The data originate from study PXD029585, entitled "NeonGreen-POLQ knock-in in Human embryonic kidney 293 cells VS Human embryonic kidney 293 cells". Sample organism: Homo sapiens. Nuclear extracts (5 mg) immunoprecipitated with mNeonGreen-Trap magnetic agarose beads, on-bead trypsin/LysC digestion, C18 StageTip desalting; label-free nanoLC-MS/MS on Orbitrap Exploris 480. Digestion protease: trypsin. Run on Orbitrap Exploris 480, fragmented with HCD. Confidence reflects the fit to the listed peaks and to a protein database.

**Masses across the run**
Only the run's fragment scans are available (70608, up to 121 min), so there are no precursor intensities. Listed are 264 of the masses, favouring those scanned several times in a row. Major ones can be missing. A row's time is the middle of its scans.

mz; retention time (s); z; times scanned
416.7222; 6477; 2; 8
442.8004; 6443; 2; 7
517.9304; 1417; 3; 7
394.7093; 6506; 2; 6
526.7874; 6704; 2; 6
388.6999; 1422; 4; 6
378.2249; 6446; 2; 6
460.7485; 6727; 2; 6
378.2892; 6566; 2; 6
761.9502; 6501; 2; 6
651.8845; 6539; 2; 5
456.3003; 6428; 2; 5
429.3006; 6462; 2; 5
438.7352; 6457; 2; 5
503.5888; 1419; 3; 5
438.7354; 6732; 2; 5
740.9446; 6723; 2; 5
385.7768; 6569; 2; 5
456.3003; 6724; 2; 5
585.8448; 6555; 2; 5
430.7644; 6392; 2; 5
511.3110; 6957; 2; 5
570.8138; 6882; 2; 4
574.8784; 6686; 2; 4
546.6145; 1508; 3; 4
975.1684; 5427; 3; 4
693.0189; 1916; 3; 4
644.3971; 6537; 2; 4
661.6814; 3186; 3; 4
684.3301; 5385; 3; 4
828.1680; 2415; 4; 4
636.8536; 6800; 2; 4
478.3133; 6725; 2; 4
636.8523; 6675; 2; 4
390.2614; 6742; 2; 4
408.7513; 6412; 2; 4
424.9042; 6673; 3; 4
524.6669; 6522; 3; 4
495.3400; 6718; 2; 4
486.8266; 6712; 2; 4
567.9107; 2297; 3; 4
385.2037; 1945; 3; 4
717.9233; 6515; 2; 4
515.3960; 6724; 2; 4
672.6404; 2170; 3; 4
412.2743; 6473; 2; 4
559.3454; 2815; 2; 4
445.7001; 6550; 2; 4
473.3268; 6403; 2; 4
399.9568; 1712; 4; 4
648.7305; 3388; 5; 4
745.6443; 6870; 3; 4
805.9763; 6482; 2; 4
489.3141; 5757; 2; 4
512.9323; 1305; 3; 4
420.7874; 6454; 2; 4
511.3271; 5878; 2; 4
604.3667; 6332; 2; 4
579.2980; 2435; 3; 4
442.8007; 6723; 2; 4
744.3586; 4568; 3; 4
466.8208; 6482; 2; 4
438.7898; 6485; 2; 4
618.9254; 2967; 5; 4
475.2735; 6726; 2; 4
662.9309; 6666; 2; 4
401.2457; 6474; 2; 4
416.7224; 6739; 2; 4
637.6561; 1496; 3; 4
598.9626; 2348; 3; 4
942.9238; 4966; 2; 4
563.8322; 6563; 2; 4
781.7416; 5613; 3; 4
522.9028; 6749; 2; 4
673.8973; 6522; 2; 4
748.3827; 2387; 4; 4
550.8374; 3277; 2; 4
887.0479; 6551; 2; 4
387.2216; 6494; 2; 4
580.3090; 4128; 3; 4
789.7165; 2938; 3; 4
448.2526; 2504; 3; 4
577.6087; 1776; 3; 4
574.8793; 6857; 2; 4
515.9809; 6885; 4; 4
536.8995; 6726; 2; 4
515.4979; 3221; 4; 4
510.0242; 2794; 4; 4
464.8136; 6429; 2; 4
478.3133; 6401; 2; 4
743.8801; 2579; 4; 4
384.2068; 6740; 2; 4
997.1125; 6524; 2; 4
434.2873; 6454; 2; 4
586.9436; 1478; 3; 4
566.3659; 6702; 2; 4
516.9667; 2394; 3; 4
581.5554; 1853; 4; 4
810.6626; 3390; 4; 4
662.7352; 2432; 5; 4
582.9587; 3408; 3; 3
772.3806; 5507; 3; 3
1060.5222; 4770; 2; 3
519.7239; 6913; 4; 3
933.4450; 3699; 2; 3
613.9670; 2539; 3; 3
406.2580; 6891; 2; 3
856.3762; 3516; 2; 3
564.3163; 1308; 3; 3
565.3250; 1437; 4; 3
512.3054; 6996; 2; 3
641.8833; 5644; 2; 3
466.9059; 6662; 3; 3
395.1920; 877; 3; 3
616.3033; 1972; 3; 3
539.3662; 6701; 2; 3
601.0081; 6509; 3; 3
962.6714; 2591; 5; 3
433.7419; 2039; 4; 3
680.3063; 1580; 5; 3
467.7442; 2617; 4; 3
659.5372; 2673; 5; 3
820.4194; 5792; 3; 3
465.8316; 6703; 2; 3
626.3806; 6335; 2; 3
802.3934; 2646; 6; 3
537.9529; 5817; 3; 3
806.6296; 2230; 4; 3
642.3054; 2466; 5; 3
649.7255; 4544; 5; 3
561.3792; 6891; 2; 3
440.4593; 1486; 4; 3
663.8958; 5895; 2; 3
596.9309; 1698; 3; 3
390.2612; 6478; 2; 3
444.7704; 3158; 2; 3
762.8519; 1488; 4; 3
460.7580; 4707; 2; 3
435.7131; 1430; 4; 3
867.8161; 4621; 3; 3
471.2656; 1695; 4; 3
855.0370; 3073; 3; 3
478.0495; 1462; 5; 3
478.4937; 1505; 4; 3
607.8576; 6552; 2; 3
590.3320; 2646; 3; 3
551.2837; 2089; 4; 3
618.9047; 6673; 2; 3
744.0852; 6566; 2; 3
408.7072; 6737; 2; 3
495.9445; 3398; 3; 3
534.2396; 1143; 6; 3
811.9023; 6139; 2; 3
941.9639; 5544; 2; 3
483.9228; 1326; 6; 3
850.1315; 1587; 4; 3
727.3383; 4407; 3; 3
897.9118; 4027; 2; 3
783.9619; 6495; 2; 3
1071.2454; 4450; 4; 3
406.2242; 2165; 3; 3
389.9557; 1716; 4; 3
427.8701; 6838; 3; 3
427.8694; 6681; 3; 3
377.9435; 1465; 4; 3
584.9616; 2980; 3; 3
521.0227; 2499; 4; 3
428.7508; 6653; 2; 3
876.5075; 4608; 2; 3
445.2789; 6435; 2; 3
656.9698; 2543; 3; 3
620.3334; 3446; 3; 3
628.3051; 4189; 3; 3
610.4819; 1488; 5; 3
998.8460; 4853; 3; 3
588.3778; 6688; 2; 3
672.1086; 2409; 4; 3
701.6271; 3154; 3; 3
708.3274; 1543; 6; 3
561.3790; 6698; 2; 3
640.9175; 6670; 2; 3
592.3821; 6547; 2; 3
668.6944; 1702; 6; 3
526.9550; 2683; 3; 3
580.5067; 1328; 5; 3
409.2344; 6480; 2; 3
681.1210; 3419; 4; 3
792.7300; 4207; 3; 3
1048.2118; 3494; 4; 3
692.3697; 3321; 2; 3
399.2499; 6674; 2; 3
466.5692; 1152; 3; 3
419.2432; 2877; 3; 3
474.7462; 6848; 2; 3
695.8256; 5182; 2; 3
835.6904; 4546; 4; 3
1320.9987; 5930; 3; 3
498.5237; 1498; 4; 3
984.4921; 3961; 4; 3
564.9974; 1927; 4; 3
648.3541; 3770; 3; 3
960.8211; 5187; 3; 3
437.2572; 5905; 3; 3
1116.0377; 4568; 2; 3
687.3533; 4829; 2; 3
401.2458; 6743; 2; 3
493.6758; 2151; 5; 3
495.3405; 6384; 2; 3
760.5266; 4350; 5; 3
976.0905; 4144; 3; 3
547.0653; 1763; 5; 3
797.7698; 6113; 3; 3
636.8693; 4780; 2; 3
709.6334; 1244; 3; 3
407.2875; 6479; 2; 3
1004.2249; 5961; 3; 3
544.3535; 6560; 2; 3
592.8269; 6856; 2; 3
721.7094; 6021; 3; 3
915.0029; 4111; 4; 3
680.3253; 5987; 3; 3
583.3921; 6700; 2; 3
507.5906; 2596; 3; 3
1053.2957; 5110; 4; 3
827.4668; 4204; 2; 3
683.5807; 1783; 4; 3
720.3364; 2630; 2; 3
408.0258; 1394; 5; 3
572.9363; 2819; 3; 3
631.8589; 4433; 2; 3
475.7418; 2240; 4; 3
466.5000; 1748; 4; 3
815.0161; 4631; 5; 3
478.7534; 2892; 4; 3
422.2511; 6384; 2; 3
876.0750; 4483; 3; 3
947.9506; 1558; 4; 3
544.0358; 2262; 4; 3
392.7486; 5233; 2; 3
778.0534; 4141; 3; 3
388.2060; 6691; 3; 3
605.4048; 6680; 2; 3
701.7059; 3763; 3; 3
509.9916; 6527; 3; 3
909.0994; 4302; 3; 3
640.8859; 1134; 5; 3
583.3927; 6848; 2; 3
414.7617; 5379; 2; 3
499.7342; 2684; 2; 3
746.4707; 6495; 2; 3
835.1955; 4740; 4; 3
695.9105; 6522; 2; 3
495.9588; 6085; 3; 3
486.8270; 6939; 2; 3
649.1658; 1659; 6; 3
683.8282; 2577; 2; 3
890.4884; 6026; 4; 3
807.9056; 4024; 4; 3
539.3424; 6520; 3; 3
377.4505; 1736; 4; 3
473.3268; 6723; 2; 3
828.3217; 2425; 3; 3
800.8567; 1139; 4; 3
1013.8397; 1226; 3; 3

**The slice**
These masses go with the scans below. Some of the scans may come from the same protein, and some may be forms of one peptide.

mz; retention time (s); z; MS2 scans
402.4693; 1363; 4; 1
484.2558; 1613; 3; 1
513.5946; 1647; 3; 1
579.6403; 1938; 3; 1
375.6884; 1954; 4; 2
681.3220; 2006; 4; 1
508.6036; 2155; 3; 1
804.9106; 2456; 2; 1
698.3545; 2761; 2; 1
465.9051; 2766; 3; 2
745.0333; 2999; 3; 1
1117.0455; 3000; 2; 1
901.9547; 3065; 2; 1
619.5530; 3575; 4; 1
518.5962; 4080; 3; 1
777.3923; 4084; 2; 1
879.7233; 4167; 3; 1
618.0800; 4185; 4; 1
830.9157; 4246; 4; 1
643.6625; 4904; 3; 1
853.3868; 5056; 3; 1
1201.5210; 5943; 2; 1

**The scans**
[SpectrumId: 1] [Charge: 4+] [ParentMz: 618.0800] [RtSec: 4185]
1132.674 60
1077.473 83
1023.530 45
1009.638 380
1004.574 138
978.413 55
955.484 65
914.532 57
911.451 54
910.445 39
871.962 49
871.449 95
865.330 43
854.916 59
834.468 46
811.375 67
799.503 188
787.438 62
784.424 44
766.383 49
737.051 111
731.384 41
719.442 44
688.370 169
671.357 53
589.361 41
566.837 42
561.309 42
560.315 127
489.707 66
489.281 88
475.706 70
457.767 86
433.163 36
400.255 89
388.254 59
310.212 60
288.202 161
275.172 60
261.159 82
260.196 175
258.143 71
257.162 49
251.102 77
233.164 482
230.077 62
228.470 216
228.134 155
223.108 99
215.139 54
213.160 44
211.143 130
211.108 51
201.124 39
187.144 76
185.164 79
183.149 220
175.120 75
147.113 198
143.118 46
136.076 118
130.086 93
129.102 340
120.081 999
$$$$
Proposed sequence: FLGGDMEHTHLVKGLDFALLQK
Match probability: 0.90
Fragment assignments: 120.081 is Imm-F | 129.102 is y1-H2O | 130.086 is y1-NH3 | 147.113 is y1 | 228.134 is int LGG | 230.077 is int GGD | 233.164 is a2 | 257.162 is y2-H2O | 258.143 is y2-NH3 | 261.159 is b2 | 275.172 is y2 | 388.254 is y3 | 566.837 is y10²⁺ | 719.442 is y6 | 737.051 is y20³⁺ | 834.468 is y7 | 1004.574 is y9 | 1132.674 is y10

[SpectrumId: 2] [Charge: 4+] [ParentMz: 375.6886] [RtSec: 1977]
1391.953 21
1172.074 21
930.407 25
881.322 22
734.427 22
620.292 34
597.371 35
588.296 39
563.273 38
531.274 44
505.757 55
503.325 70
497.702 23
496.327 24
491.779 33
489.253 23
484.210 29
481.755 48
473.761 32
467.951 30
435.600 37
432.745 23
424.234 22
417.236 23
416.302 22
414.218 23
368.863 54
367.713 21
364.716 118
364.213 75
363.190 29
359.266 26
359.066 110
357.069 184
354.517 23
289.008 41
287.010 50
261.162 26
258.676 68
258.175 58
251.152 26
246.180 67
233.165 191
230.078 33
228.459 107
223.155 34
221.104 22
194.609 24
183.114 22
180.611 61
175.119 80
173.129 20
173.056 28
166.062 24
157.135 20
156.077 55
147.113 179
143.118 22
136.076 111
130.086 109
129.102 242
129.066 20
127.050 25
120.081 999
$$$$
Proposed sequence: FLGGDM(ox)EHTHLVK
Match probability: 0.99
Fragment assignments: 120.081 is Imm-F | 129.102 is y1-H2O | 130.086 is y1-NH3 | 147.113 is y1 | 173.056 is int GD | 223.155 is int HL-CO | 230.078 is int GGD | 233.165 is a2 | 246.180 is y2 | 251.152 is int HL | 261.162 is b2 | 359.266 is y3 | 367.713 is y6²⁺ | 473.761 is y8-CH4SO²⁺ | 489.253 is int HTHL | 496.327 is y4 | 505.757 is y8²⁺ | 531.274 is y9-CH4SO²⁺ | 563.273 is y9²⁺ | 588.296 is y11-CH4SO²⁺ | 597.371 is y5 | 620.292 is y11²⁺ | 734.427 is y6

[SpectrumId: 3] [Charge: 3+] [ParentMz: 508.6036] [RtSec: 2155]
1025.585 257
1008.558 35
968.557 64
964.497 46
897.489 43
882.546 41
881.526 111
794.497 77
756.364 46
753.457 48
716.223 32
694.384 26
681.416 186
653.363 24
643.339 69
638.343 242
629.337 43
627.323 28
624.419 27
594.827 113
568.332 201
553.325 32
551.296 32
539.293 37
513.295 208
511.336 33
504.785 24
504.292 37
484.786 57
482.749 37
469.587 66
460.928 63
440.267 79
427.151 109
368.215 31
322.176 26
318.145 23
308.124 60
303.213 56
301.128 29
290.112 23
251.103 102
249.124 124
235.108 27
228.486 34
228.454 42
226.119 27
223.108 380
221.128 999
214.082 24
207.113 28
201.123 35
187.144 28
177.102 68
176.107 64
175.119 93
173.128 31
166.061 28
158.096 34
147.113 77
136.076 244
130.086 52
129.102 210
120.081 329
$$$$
Proposed sequence: TFSYGSSLIQHRK
Match probability: 0.99
Fragment assignments: 120.081 is Imm-F | 129.102 is y1-H2O | 130.086 is y1-NH3 | 136.076 is Imm-Y | 147.113 is y1 | 173.128 is int SL-CO | 201.123 is int SL | 207.113 is int FS-CO | 221.128 is a2 | 223.108 is int SY-CO | 235.108 is int FS | 249.124 is b2 | 251.103 is int SY | 290.112 is int SYG-H2O | 303.213 is y2 | 308.124 is int SYG | 318.145 is b3-H2O | 440.267 is y3 | 484.786 is y8²⁺ | 504.292 is y9-H2O²⁺ | 504.785 is y9-NH3²⁺ | 513.295 is y9²⁺ | 568.332 is y4 | 594.827 is y10²⁺ | 629.337 is y11-H2O²⁺ | 638.343 is y11²⁺ | 681.416 is y5 | 794.497 is y6 | 881.526 is y7 | 968.557 is y8 | 1008.558 is y9-NH3 | 1025.585 is y9

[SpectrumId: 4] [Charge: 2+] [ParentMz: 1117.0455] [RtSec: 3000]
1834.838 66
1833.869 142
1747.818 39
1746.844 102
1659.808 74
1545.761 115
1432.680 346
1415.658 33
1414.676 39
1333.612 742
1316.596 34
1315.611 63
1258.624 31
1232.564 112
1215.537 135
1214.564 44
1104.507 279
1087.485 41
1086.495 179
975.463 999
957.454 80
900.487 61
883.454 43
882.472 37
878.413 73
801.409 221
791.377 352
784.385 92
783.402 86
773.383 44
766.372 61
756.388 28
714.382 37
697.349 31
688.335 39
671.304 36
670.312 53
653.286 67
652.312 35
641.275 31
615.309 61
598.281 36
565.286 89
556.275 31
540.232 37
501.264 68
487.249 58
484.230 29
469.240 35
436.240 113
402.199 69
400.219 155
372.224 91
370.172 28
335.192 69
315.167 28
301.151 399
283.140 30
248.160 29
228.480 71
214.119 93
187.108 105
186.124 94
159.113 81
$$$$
Proposed sequence: SVNVSSNLVTQEPSPEETSTK
Match probability: 0.99
Fragment assignments: 159.113 is a2 | 186.124 is int VN-CO | 187.108 is b2 | 214.119 is int VN | 248.160 is y2 | 283.140 is b3-H2O | 301.151 is b3 | 315.167 is int SNL | 335.192 is y3 | 372.224 is a4 | 400.219 is b4 | 402.199 is int SSNL | 436.240 is y4 | 469.240 is b5-H2O | 487.249 is b5 | 540.232 is int PSPEE | 556.275 is b6-H2O | 565.286 is y5 | 641.275 is int PSPEET | 670.312 is b7-H2O | 671.304 is b7-NH3 | 773.383 is y14²⁺ | 783.402 is b8-H2O | 784.385 is b8-NH3 | 791.377 is y7 | 801.409 is b8 | 878.413 is y8 | 882.472 is b9-H2O | 883.454 is b9-NH3 | 900.487 is b9 | 957.454 is y9-H2O | 975.463 is y9 | 1086.495 is y10-H2O | 1087.485 is y10-NH3 | 1104.507 is y10 | 1214.564 is y11-H2O | 1215.537 is y11-NH3 | 1232.564 is y11 | 1258.624 is b12 | 1315.611 is y12-H2O | 1316.596 is y12-NH3 | 1333.612 is y12 | 1414.676 is y13-H2O | 1415.658 is y13-NH3 | 1432.680 is y13 | 1545.761 is y14 | 1659.808 is y15 | 1746.844 is y16 | 1833.869 is y17

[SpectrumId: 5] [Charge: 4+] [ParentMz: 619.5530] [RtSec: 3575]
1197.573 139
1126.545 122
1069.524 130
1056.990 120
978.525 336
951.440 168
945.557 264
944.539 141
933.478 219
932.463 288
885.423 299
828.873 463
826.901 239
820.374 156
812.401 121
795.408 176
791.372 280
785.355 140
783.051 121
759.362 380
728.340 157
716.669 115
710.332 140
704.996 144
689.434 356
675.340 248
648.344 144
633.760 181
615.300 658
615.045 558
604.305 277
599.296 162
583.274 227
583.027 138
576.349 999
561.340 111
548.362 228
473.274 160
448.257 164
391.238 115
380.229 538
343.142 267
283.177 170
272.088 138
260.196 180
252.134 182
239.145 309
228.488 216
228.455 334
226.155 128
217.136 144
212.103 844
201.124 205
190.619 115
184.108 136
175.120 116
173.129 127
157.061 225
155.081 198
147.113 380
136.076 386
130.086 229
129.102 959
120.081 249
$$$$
Proposed sequence: not identified
A peptide near this m/z would explain some peaks: KPGPPVLSSDPNMLSNEEAGHHFEQMLK, 5+, precursor 618.70. Ions: 147.113 is y1 | 226.155 is b2 | 260.196 is y2 | 283.177 is b3 | 380.229 is b4 | 391.238 is y3 | 576.349 is b6 | 689.434 is b7 | 795.408 is y6 | 932.463 is y7 | 978.525 is b10 | 1069.524 is y8 | 1126.545 is y9

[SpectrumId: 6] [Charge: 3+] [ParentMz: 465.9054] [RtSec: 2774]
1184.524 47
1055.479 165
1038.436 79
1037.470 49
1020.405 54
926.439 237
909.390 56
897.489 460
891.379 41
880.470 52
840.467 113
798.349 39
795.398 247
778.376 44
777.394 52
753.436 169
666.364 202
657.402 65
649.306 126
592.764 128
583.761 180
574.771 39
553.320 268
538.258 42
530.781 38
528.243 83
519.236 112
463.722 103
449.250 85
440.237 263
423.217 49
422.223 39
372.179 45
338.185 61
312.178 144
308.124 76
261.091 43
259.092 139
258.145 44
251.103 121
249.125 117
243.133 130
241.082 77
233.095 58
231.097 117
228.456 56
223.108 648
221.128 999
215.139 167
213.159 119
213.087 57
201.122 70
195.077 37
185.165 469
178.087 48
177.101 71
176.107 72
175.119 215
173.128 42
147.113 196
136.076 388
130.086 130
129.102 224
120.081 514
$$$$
Against scan 3, the neutral mass is about 128.09 Da lighter. Recurring here: that scan's b2. Shifted by that mass: that scan's y2 to 175.119 (y1 here), y3 to 312.178 (y2 here), y4 to 440.237 (y3 here), y5 to 553.320 (y4 here), y7 to 753.436 (y6 here).
Proposed sequence: TFSYGSSLIQHR
Match probability: 0.99
Fragment assignments: 120.081 is Imm-F | 136.076 is Imm-Y | 173.128 is int SL-CO | 175.119 is y1 | 201.122 is int SL | 221.128 is a2 | 223.108 is int SY-CO | 249.125 is b2 | 251.103 is int SY | 308.124 is int SYG | 312.178 is y2 | 422.223 is y3-H2O | 440.237 is y3 | 449.250 is y8²⁺ | 530.781 is y9²⁺ | 553.320 is y4 | 753.436 is y6 | 840.467 is y7 | 880.470 is y8-NH3 | 897.489 is y8

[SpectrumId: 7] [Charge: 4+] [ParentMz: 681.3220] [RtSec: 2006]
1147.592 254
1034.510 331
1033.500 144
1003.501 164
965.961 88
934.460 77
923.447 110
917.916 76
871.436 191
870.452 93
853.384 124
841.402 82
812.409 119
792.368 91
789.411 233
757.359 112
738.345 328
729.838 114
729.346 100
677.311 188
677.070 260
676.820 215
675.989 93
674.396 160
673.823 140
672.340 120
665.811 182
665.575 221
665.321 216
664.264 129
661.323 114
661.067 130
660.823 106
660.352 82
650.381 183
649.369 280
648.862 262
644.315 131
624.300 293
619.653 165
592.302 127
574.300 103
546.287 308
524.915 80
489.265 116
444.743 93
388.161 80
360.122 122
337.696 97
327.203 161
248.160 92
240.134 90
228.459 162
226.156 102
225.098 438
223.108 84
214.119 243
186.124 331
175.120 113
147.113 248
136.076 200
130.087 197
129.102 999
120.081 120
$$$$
Proposed sequence: HSYFEKPKVDDEPM(ox)DVDKGPGSTK
Match probability: 0.99
Fragment assignments: 120.081 is Imm-F | 129.102 is y1-H2O | 130.087 is y1-NH3 | 136.076 is Imm-Y | 147.113 is y1 | 186.124 is int KG | 225.098 is b2 | 226.156 is int KP | 248.160 is y2 | 337.696 is y7²⁺ | 360.122 is int PM(ox)D | 388.161 is b3 | 444.743 is y9²⁺ | 489.265 is y5 | 524.915 is b13³⁺ | 546.287 is y6 | 592.302 is y12-CH4SO²⁺ | 624.300 is y12²⁺ | 644.315 is y18³⁺ | 665.321 is precursor-CH4SO⁴⁺ | 665.575 is precursor-CH4SO⁴⁺+i | 673.823 is b11²⁺ | 676.820 is precursor-H2O⁴⁺ | 677.070 is precursor-NH3⁴⁺ | 729.346 is b12-H2O²⁺ | 729.838 is b12-NH3²⁺ | 738.345 is b12²⁺ | 789.411 is y8 | 792.368 is b6 | 853.384 is y16²⁺ | 965.961 is y18²⁺ | 1003.501 is y10

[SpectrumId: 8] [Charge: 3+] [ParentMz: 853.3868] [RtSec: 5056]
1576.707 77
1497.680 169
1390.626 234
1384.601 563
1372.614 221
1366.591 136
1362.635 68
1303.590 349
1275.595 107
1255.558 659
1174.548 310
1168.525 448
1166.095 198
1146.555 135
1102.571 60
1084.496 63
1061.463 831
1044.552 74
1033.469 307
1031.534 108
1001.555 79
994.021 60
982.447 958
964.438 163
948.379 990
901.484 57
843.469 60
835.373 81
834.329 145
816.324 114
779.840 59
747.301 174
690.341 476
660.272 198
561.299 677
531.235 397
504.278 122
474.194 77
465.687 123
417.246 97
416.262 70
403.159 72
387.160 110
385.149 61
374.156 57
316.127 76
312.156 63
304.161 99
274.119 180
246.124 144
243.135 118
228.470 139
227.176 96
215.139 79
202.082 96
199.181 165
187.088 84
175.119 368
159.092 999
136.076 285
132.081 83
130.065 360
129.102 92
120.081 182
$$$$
Proposed sequence: RDDSWSSNLLESWEYEGSLER
Match probability: 0.99
Fragment assignments: 136.076 is Imm-Y | 159.092 is Imm-W | 175.119 is y1 | 199.181 is int LL-CO | 202.082 is int SN | 215.139 is int LE-CO | 227.176 is int LL | 243.135 is int LE | 246.124 is int SW-CO | 274.119 is int SW | 304.161 is y2 | 316.127 is int WE | 374.156 is b6²⁺ | 385.149 is int ESW-H2O | 387.160 is b3 | 403.159 is int ESW | 417.246 is y3 | 465.687 is b8-H2O²⁺ | 474.194 is b4 | 504.278 is y4 | 531.235 is b9²⁺ | 561.299 is y5 | 660.272 is b5 | 690.341 is y6 | 747.301 is b6 | 816.324 is b7-H2O | 834.329 is b7 | 948.379 is b8 | 964.438 is y8-H2O | 982.447 is y8 | 1033.469 is a9 | 1061.463 is b9 | 1146.555 is a10 | 1168.525 is y9 | 1174.548 is b10 | 1255.558 is y10 | 1275.595 is a11 | 1303.590 is b11 | 1362.635 is a12 | 1366.591 is y11-H2O | 1372.614 is b12-H2O | 1384.601 is y11 | 1390.626 is b12 | 1497.680 is y12 | 1576.707 is b13

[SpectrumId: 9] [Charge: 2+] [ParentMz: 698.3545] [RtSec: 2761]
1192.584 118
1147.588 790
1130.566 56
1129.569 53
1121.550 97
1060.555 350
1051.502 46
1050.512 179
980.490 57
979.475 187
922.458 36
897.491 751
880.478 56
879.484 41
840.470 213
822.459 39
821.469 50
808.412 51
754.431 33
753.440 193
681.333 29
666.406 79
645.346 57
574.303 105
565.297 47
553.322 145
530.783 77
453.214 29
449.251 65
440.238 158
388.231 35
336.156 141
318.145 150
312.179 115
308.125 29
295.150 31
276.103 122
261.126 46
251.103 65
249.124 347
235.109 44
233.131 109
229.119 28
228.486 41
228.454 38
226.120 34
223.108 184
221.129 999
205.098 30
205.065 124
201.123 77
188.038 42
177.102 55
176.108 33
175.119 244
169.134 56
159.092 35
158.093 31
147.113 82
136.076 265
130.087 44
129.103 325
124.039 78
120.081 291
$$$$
Same neutral mass as scan 6, at another charge and at about the same time. The peaks in common include scan 6's y2, y3, y4, y6, y7, y8, y8²⁺ and y9²⁺.
Proposed sequence: TFSYGSSLIQHR
Match probability: 0.99
Fragment assignments: 120.081 is Imm-F | 136.076 is Imm-Y | 158.093 is y1-NH3 | 175.119 is y1 | 201.123 is int SL | 221.129 is a2 | 223.108 is int SY-CO | 235.109 is int FS | 249.124 is b2 | 251.103 is int SY | 295.150 is y2-NH3 | 308.125 is int SYG | 312.179 is y2 | 318.145 is b3-H2O | 336.156 is b3 | 440.238 is y3 | 449.251 is y8²⁺ | 530.783 is y9²⁺ | 553.322 is y4 | 565.297 is y10-H2O²⁺ | 574.303 is y10²⁺ | 666.406 is y5 | 753.440 is y6 | 822.459 is y7-H2O | 840.470 is y7 | 879.484 is y8-H2O | 897.491 is y8 | 1060.555 is y9 | 1129.569 is y10-H2O | 1130.566 is y10-NH3 | 1147.588 is y10
Probable co-eluting peptide: GM(ox)AAAGNYAWVNR, 2+, precursor 698.83. Ions: 205.065 is b2 | 276.103 is b3 | 388.231 is y3 | 645.346 is y5 | 808.412 is y6 | 922.458 is y7 | 979.475 is y8 | 1050.512 is y9 | 1121.550 is y10 | 1192.584 is y11

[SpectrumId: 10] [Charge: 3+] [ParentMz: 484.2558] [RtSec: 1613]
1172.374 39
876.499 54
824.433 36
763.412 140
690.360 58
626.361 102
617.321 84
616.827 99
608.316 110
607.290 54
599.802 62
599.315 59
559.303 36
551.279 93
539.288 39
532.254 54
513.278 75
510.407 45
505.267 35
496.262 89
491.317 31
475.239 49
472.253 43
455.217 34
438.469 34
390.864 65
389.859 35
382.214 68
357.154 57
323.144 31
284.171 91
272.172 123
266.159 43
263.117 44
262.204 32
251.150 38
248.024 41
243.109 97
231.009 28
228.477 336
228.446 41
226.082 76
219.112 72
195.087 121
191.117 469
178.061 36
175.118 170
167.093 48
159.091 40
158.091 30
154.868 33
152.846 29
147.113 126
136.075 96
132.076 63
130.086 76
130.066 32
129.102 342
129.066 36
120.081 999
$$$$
Proposed sequence: AFNQNIHLTQHK
Match probability: 0.99
Fragment assignments: 120.081 is Imm-F | 129.102 is y1-H2O | 130.086 is y1-NH3 | 147.113 is y1 | 191.117 is a2 | 219.112 is b2 | 243.109 is int NQ | 251.150 is int IH | 266.159 is y2-H2O | 284.171 is y2 | 357.154 is int NQN | 382.214 is y6²⁺ | 513.278 is y4 | 608.316 is y10-NH3²⁺ | 616.827 is y10²⁺ | 626.361 is y5 | 690.360 is y11²⁺ | 763.412 is y6 | 876.499 is y7

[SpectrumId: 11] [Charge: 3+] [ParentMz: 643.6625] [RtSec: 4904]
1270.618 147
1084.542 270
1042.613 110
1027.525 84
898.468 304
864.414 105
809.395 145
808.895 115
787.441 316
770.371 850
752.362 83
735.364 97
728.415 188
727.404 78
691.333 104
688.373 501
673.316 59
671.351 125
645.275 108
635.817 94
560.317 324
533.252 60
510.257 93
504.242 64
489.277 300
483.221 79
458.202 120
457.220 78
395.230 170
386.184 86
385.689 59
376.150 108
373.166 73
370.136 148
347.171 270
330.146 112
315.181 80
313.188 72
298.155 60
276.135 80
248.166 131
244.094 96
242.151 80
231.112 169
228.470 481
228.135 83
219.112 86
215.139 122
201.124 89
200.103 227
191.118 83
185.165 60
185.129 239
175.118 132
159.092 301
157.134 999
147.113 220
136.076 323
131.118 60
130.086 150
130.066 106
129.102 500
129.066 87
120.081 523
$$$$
Proposed sequence: ALQFAQWWKPYDFTK
Match probability: 0.99
Fragment assignments: 120.081 is Imm-F | 129.102 is y1-H2O | 130.086 is y1-NH3 | 136.076 is Imm-Y | 147.113 is y1 | 157.134 is a2 | 159.092 is Imm-W | 185.129 is b2 | 191.118 is int FA-CO | 200.103 is int AQ | 219.112 is int FA | 242.151 is int LQ | 276.135 is int QF | 313.188 is b3 | 315.181 is int WK | 347.171 is int QFA | 373.166 is int WW | 376.150 is int PYD | 385.689 is y6²⁺ | 386.184 is int AQW | 395.230 is y3 | 504.242 is int KPYD | 510.257 is y4 | 533.252 is int FAQW | 635.817 is y9²⁺ | 673.316 is y5 | 691.333 is y10-NH3²⁺ | 735.364 is y11²⁺ | 752.362 is y6-H2O | 770.371 is y6 | 808.895 is y12²⁺ | 809.395 is y12²⁺+i | 864.414 is y13-NH3²⁺ | 898.468 is y7 | 1084.542 is y8 | 1270.618 is y9

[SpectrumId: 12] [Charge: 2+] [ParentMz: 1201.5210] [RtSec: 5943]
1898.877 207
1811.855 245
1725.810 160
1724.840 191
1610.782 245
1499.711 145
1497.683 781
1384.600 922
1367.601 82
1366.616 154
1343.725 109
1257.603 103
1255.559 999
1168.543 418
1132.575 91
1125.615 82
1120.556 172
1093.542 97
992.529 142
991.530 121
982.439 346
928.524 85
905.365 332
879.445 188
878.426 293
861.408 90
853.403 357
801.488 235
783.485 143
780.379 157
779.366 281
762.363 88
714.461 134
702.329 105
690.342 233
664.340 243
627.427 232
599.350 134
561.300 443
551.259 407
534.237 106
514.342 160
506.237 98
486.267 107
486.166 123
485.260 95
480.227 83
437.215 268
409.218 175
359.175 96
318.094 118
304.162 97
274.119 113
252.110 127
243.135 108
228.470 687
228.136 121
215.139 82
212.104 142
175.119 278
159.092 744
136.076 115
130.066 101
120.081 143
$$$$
Relative to scan 8, this peptide measures about 156.11 Da lighter. Recurring here: that scan's y2, y5, y6, y8, y9, y10, y11 and y12. Shifted by that mass: that scan's b9 to 905.365 (b8 here).
Proposed sequence: DDSWSSNLLESWEYEGSLER
Match probability: 0.99
Fragment assignments: 136.076 is Imm-Y | 159.092 is Imm-W | 175.119 is y1 | 215.139 is int LE-CO | 228.136 is int NL | 243.135 is int LE | 274.119 is int SW | 304.162 is y2 | 318.094 is b3 | 486.166 is b4-H2O | 486.267 is y4-H2O | 561.300 is y5 | 690.342 is y6 | 853.403 is y7 | 905.365 is b8 | 982.439 is y8 | 1168.543 is y9 | 1255.559 is y10 | 1384.600 is y11 | 1497.683 is y12 | 1610.782 is y13 | 1724.840 is y14 | 1811.855 is y15 | 1898.877 is y16

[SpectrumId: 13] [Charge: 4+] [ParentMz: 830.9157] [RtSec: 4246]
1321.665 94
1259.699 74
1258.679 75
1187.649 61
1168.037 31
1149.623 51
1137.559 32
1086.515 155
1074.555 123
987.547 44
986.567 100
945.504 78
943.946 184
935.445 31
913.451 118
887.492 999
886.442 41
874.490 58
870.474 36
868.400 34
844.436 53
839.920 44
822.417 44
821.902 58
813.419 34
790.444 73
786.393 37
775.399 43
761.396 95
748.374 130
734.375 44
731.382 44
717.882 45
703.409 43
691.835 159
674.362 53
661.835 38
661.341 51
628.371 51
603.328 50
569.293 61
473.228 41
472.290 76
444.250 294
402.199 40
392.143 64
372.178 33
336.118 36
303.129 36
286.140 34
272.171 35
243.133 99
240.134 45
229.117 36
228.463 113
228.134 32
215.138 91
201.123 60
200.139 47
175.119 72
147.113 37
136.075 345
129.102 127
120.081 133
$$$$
Proposed sequence: LEEKKPPEADMNIFEDIGDYVPSTTKTPR
Match probability: 0.99
Fragment assignments: 120.081 is Imm-F | 136.075 is Imm-Y | 175.119 is y1 | 200.139 is int NI-CO | 201.123 is int DI-CO | 215.138 is a2 | 228.134 is int NI | 229.117 is int DI | 243.133 is b2 | 272.171 is y2 | 286.140 is int DIG | 336.118 is int GDY | 372.178 is b3 | 392.143 is int FED | 444.250 is y8²⁺ | 569.293 is b10²⁺ | 628.371 is b5 | 661.341 is y12²⁺ | 691.835 is b12²⁺ | 703.409 is y6 | 717.882 is y13²⁺ | 748.374 is b13²⁺ | 775.399 is y14²⁺ | 790.444 is y7 | 821.902 is b14²⁺ | 839.920 is y15²⁺ | 870.474 is y8-NH3 | 886.442 is b15²⁺ | 887.492 is y8 | 913.451 is y16²⁺ | 935.445 is b16-NH3²⁺ | 943.946 is b16²⁺ | 986.567 is y9 | 1086.515 is b19²⁺ | 1149.623 is y10 | 1168.037 is b20²⁺ | 1321.665 is y12
Probable co-eluting peptide: SSQVAIEALSAMPTVR, 2+, precursor 830.44. Ions: 303.129 is b3 | 402.199 is b4 | 472.290 is y4 | 603.328 is y5 | 674.362 is y6 | 761.396 is y7 | 786.393 is b8 | 1074.555 is y10 | 1187.649 is y11 | 1258.679 is y12

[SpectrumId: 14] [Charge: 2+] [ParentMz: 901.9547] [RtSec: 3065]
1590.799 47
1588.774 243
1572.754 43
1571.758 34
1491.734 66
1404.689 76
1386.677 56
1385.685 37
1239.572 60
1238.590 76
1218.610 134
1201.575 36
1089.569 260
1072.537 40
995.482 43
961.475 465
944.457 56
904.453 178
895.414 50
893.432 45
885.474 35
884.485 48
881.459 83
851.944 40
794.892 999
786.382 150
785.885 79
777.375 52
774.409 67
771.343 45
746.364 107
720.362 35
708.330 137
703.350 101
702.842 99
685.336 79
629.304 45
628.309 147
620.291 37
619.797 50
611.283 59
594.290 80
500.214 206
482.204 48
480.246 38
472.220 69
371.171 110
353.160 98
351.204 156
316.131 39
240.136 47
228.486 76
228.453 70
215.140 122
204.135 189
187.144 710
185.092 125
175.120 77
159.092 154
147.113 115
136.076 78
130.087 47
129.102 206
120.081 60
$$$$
Proposed sequence: TIPSWEKGPVNNEFGK
Match probability: 0.99
Fragment assignments: 120.081 is Imm-F | 129.102 is y1-H2O | 130.087 is y1-NH3 | 147.113 is y1 | 159.092 is Imm-W | 185.092 is int PS | 187.144 is a2 | 204.135 is y2 | 215.140 is b2 | 316.131 is int WE | 351.204 is y3 | 353.160 is int PSW-H2O | 371.171 is int PSW | 480.246 is y4 | 500.214 is int PSWE | 594.290 is y5 | 628.309 is int PSWEK | 685.336 is int PSWEKG | 702.842 is y12²⁺ | 703.350 is y12²⁺+i | 708.330 is y6 | 746.364 is y13²⁺ | 785.885 is y14-H2O²⁺ | 786.382 is y14-NH3²⁺ | 794.892 is y14²⁺ | 881.459 is b8-H2O | 904.453 is y8 | 944.457 is y9-NH3 | 961.475 is y9 | 1072.537 is y10-NH3 | 1089.569 is y10 | 1201.575 is y11-NH3 | 1218.610 is y11 | 1386.677 is y12-H2O | 1404.689 is y12 | 1491.734 is y13 | 1571.758 is y14-NH3 | 1572.754 is y14-NH3+i | 1588.774 is y14

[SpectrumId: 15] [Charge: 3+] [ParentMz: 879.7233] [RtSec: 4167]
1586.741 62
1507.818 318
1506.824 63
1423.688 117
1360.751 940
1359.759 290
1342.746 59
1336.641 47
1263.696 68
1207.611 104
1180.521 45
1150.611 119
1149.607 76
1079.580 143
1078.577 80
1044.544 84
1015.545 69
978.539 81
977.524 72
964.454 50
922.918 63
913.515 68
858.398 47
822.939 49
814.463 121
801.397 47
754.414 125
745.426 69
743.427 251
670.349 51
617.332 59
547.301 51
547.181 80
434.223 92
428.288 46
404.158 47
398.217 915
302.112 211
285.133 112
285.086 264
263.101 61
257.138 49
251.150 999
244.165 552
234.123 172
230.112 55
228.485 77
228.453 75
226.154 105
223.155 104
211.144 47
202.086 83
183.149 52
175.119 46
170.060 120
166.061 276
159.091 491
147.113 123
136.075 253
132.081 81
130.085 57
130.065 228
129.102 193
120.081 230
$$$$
Proposed sequence: WDFDTQEEYSEYMNNKEALPK
Match probability: 0.99
Fragment assignments: 120.081 is Imm-F | 129.102 is y1-H2O | 130.085 is y1-NH3 | 136.075 is Imm-Y | 147.113 is y1 | 159.091 is Imm-W | 226.154 is y2-H2O | 244.165 is y2 | 302.112 is b2 | 428.288 is y4 | 858.398 is y14²⁺ | 913.515 is y8 | 922.918 is y15²⁺ | 1044.544 is y9 | 1207.611 is y10 | 1336.641 is y11 | 1423.688 is y12 | 1586.741 is y13
Probable co-eluting peptide: IHFPLATYAPVISAEK, 2+, precursor 878.99. Ions: 251.150 is b2 | 398.217 is b3 | 434.223 is y4 | 743.427 is y7 | 814.463 is y8 | 977.524 is y9 | 1078.577 is y10 | 1149.607 is y11 | 1506.824 is y14

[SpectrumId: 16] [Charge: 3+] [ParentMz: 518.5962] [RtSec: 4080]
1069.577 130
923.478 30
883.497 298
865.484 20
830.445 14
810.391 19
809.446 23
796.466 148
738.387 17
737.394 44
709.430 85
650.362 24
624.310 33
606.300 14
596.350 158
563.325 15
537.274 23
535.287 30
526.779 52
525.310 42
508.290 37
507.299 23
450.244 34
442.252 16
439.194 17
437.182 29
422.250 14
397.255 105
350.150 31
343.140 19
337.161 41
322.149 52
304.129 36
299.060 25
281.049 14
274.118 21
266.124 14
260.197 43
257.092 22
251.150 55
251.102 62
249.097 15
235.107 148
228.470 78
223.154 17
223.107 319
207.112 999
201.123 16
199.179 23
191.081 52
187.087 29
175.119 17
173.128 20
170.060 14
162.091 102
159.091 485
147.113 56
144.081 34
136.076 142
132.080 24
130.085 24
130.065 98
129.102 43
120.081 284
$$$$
Proposed sequence: SFSYWSSLAQHLK
Match probability: 0.99
Fragment assignments: 120.081 is Imm-F | 129.102 is y1-H2O | 130.085 is y1-NH3 | 136.076 is Imm-Y | 147.113 is y1 | 159.091 is Imm-W | 173.128 is int SL-CO | 201.123 is int SL | 207.112 is a2 | 223.107 is int SY-CO | 223.154 is int HL-CO | 235.107 is b2 | 251.102 is int SY | 251.150 is int HL | 260.197 is y2 | 266.124 is int QH | 274.118 is int WS | 304.129 is b3-H2O | 337.161 is int AQH | 350.150 is int YW | 397.255 is y3 | 437.182 is int SYW | 442.252 is y8²⁺ | 450.244 is int LAQH | 507.299 is y4-H2O | 508.290 is y4-NH3 | 525.310 is y4 | 526.779 is y9-NH3²⁺ | 535.287 is y9²⁺ | 596.350 is y5 | 709.430 is y6 | 796.466 is y7 | 865.484 is y8-H2O | 883.497 is y8 | 1069.577 is y9

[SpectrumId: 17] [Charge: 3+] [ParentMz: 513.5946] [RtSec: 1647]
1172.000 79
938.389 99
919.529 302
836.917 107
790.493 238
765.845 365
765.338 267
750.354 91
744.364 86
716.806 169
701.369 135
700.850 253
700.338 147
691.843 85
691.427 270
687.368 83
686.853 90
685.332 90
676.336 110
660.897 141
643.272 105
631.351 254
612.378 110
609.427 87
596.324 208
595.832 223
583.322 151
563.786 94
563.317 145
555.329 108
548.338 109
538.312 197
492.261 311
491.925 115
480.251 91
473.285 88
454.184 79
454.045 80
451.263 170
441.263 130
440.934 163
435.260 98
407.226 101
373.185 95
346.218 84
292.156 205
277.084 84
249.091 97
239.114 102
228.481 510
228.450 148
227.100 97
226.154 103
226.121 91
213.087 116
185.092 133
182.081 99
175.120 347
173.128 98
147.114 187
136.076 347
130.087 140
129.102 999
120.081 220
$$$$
Proposed sequence: M(ox)EADGVEVKRPKY picked at isotope +1
Match probability: 0.99
Fragment assignments: 136.076 is Imm-Y | 182.081 is y1 | 213.087 is b2-CH4SO | 249.091 is a2 | 277.084 is b2 | 346.218 is y5²⁺ | 407.226 is y3 | 451.263 is y7-H2O²⁺ | 491.925 is precursor-CH4SO³⁺ | 492.261 is precursor-CH4SO³⁺+i | 538.312 is y9²⁺ | 595.832 is y10²⁺ | 631.351 is y11²⁺ | 686.853 is y12-H2O²⁺ | 687.368 is y12-NH3²⁺ | 691.427 is y5 | 790.493 is y6 | 919.529 is y7

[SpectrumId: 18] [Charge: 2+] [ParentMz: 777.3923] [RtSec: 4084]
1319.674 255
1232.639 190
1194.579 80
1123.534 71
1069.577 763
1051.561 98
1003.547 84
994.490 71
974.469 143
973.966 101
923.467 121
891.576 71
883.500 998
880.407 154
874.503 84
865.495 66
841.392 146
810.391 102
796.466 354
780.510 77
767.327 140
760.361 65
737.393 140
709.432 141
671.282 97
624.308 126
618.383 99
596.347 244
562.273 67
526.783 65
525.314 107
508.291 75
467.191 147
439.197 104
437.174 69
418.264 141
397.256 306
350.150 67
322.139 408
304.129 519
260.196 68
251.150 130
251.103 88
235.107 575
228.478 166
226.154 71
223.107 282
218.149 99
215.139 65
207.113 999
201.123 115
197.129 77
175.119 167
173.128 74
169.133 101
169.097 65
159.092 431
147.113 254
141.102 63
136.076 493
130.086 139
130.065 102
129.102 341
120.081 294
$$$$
Same neutral mass as scan 16, at another charge and at about the same time. Shared peaks include that scan's y2, y3, y4, y5, y6, y7, y8 and y9.
Proposed sequence: SFSYWSSLAQHLK
Match probability: 0.99
Fragment assignments: 120.081 is Imm-F | 129.102 is y1-H2O | 130.086 is y1-NH3 | 136.076 is Imm-Y | 147.113 is y1 | 159.092 is Imm-W | 173.128 is int SL-CO | 201.123 is int SL | 207.113 is a2 | 223.107 is int SY-CO | 235.107 is b2 | 251.103 is int SY | 251.150 is int HL | 260.196 is y2 | 304.129 is b3-H2O | 322.139 is b3 | 350.150 is int YW | 397.256 is y3 | 467.191 is b4-H2O | 508.291 is y4-NH3 | 525.314 is y4 | 526.783 is y9-NH3²⁺ | 596.347 is y5 | 671.282 is b5 | 709.432 is y6 | 796.466 is y7 | 865.495 is y8-H2O | 883.500 is y8 | 1051.561 is y9-H2O | 1069.577 is y9 | 1232.639 is y10 | 1319.674 is y11

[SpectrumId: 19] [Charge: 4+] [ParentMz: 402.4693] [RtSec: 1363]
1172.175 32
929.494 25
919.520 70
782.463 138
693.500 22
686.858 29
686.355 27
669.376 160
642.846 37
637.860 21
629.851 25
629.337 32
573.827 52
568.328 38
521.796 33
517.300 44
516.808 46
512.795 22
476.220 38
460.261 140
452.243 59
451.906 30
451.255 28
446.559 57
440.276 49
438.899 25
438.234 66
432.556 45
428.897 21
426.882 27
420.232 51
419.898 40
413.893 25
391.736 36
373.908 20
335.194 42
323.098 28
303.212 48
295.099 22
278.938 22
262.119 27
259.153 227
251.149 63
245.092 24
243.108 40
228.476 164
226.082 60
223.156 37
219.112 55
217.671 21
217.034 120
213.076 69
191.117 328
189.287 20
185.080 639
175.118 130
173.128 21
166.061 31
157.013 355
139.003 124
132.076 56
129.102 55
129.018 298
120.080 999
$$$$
Compared with scan 10, this peptide measures about 156.10 Da heavier. Recurring here: scan 10's b2. Shifted by that mass: that scan's y1 to 303.212 (y2 here), y2 to 440.276 (y3 here), y4 to 669.376 (y5 here), y5 to 782.463 (y6 here), y6 to 919.520 (y7 here).
Proposed sequence: AFNQNIHLTQHKR
Match probability: 0.99
Fragment assignments: 120.080 is Imm-F | 175.118 is y1 | 191.117 is a2 | 219.112 is b2 | 223.156 is int IH-CO | 243.108 is int NQ | 251.149 is int IH | 262.119 is int FN | 303.212 is y2 | 335.194 is y5²⁺ | 391.736 is y6²⁺ | 440.276 is y3 | 451.255 is y7-H2O²⁺ | 460.261 is y7²⁺ | 516.808 is y8²⁺ | 568.328 is y4 | 573.827 is y9²⁺ | 629.337 is y10-NH3²⁺ | 637.860 is y10²⁺ | 669.376 is y5 | 686.355 is y11-NH3²⁺ | 686.858 is y11-NH3²⁺+i | 782.463 is y6 | 919.520 is y7

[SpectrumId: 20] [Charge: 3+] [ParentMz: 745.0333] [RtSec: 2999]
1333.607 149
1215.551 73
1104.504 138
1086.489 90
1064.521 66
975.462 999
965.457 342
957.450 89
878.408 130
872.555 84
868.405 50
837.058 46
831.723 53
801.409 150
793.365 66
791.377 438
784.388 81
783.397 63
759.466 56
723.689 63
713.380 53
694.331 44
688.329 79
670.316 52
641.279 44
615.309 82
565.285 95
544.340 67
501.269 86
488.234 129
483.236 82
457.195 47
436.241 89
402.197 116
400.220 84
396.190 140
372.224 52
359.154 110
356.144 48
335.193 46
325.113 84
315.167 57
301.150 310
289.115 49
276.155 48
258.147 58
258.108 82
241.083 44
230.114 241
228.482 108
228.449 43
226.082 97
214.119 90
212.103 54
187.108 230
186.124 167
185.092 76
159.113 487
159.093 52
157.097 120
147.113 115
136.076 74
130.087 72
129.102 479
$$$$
Same neutral mass as scan 4, in a different charge state and at about the same time. Shared peaks include that scan's y3, y4, y5, y7, y8, y9, y10 and y12.
Proposed sequence: SVNVSSNLVTQEPSPEETSTK
Match probability: 0.99
Fragment assignments: 129.102 is y1-H2O | 130.087 is y1-NH3 | 147.113 is y1 | 157.097 is int PS-CO | 159.093 is y3-H2O²⁺ | 159.113 is a2 | 185.092 is int PS | 187.108 is b2 | 212.103 is int TQ-H2O | 214.119 is int VN | 230.114 is int TQ | 258.108 is int QE | 289.115 is int SSN | 301.150 is b3 | 335.193 is y3 | 356.144 is int PEE | 359.154 is int TQE | 372.224 is a4 | 396.190 is y7²⁺ | 400.220 is b4 | 402.197 is int SSNL | 436.241 is y4 | 457.195 is int PEET | 488.234 is y9²⁺ | 565.285 is y5 | 641.279 is int PSPEET | 670.316 is b7-H2O | 688.329 is b7 | 694.331 is y6 | 783.397 is b8-H2O | 784.388 is b8-NH3 | 791.377 is y7 | 801.409 is b8 | 878.408 is y8 | 957.450 is y9-H2O | 975.462 is y9 | 1064.521 is y20-H2O²⁺ | 1086.489 is y10-H2O | 1104.504 is y10 | 1333.607 is y12
Probable co-eluting peptide: GKEDALVTKNLVPGESVYGEK, 3+, precursor 745.06. Ions: 186.124 is b2 | 276.155 is y2 | 315.167 is b3 | 713.380 is b7 | 868.405 is y8 | 965.457 is y9

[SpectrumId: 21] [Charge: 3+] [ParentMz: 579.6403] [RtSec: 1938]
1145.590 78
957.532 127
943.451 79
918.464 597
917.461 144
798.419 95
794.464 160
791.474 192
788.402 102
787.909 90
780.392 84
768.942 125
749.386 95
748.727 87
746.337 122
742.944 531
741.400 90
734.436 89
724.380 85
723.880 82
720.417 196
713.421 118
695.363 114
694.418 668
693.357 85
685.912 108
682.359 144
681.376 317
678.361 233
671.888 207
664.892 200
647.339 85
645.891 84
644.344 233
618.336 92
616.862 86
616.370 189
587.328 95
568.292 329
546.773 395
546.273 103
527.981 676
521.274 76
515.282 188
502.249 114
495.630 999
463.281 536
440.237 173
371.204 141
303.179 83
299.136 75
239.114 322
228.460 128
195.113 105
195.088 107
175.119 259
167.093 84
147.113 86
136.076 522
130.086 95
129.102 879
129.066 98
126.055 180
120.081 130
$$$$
Proposed sequence: KTFSQSTYLIQHQR
Match probability: 0.99
Fragment assignments: 120.081 is Imm-F | 136.076 is Imm-Y | 175.119 is y1 | 303.179 is y2 | 440.237 is y3 | 521.274 is y8-NH3²⁺ | 568.292 is y4 | 681.376 is y5 | 780.392 is b7 | 794.464 is y6 | 943.451 is b8 | 957.532 is y7 | 1145.590 is y9

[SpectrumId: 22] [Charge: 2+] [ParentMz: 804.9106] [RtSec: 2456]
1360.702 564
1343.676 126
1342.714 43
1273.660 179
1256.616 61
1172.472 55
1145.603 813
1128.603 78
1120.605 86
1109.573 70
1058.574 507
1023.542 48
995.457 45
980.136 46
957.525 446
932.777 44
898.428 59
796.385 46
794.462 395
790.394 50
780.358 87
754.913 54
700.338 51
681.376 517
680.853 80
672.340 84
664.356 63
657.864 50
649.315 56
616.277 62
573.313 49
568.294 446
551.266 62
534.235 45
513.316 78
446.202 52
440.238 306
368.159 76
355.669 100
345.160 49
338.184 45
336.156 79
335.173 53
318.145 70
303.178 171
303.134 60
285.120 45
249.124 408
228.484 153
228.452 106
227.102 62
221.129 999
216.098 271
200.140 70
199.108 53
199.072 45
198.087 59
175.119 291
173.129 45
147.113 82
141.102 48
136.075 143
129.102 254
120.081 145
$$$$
Against scan 21, this peptide measures about 128.09 Da lighter. The peaks in common include that scan's y1, y2, y3, y4, y5, y6, y7 and y9.
Proposed sequence: TFSQSTYLIQHQR
Match probability: 0.99
Fragment assignments: 120.081 is Imm-F | 136.075 is Imm-Y | 175.119 is y1 | 198.087 is int SQ-H2O | 216.098 is int SQ | 221.129 is a2 | 249.124 is b2 | 303.178 is y2 | 318.145 is b3-H2O | 336.156 is b3 | 440.238 is y3 | 446.202 is b4-H2O | 551.266 is y4-NH3 | 568.294 is y4 | 573.313 is y9²⁺ | 664.356 is y5-NH3 | 672.340 is y11-NH3²⁺ | 680.853 is y11²⁺ | 681.376 is y5 | 794.462 is y6 | 957.525 is y7 | 1058.574 is y8 | 1145.603 is y9 | 1273.660 is y10 | 1343.676 is y11-NH3 | 1360.702 is y11

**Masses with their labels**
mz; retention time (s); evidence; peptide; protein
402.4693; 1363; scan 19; AFNQNIHLTQHKR; ZNF184
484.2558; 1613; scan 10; AFNQNIHLTQHK; ZNF184
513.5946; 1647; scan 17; M(ox)EADGVEVKRPKY picked at isotope +1; IK
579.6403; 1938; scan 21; KTFSQSTYLIQHQR; ZNF184
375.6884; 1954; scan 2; FLGGDM(ox)EHTHLVK; IK
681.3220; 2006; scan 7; HSYFEKPKVDDEPM(ox)DVDKGPGSTK; IK
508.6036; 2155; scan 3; TFSYGSSLIQHRK; ZNF184
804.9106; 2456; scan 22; TFSQSTYLIQHQR; ZNF184
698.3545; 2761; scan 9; TFSYGSSLIQHR; ZNF184
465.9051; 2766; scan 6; TFSYGSSLIQHR; ZNF184
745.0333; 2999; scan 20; SVNVSSNLVTQEPSPEETSTK; ZNF184
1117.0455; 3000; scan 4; SVNVSSNLVTQEPSPEETSTK; ZNF184
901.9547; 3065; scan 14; TIPSWEKGPVNNEFGK; ZNF184
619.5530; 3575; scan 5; no label; -
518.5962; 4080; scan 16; SFSYWSSLAQHLK; ZNF184
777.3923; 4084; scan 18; SFSYWSSLAQHLK; ZNF184
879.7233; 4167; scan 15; WDFDTQEEYSEYMNNKEALPK; IK
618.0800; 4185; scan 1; FLGGDMEHTHLVKGLDFALLQK; IK
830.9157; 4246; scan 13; LEEKKPPEADMNIFEDIGDYVPSTTKTPR; IK
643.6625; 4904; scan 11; ALQFAQWWKPYDFTK; CWF19L2
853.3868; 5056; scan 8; RDDSWSSNLLESWEYEGSLER; ZNF184
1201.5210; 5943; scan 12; DDSWSSNLLESWEYEGSLER; ZNF184

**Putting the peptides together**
- Scans 1, 2, 7, 13, 15 and 17: 6 peptides of Protein Red (IK, Q13123). These scans cover residues 152-173, 306-334, 381-404, 481-501 and 545-557 of its 557 residues.
- Scans 3, 4, 6, 8, 9, 10, 12, 14, 16, 18, 19, 20, 21 and 22: 11 peptides of Zinc finger protein 184 (ZNF184, Q99676). These scans cover residues 132-152, 170-206, 454-466, 566-578, 594-606 and 705-718 of its 751 residues.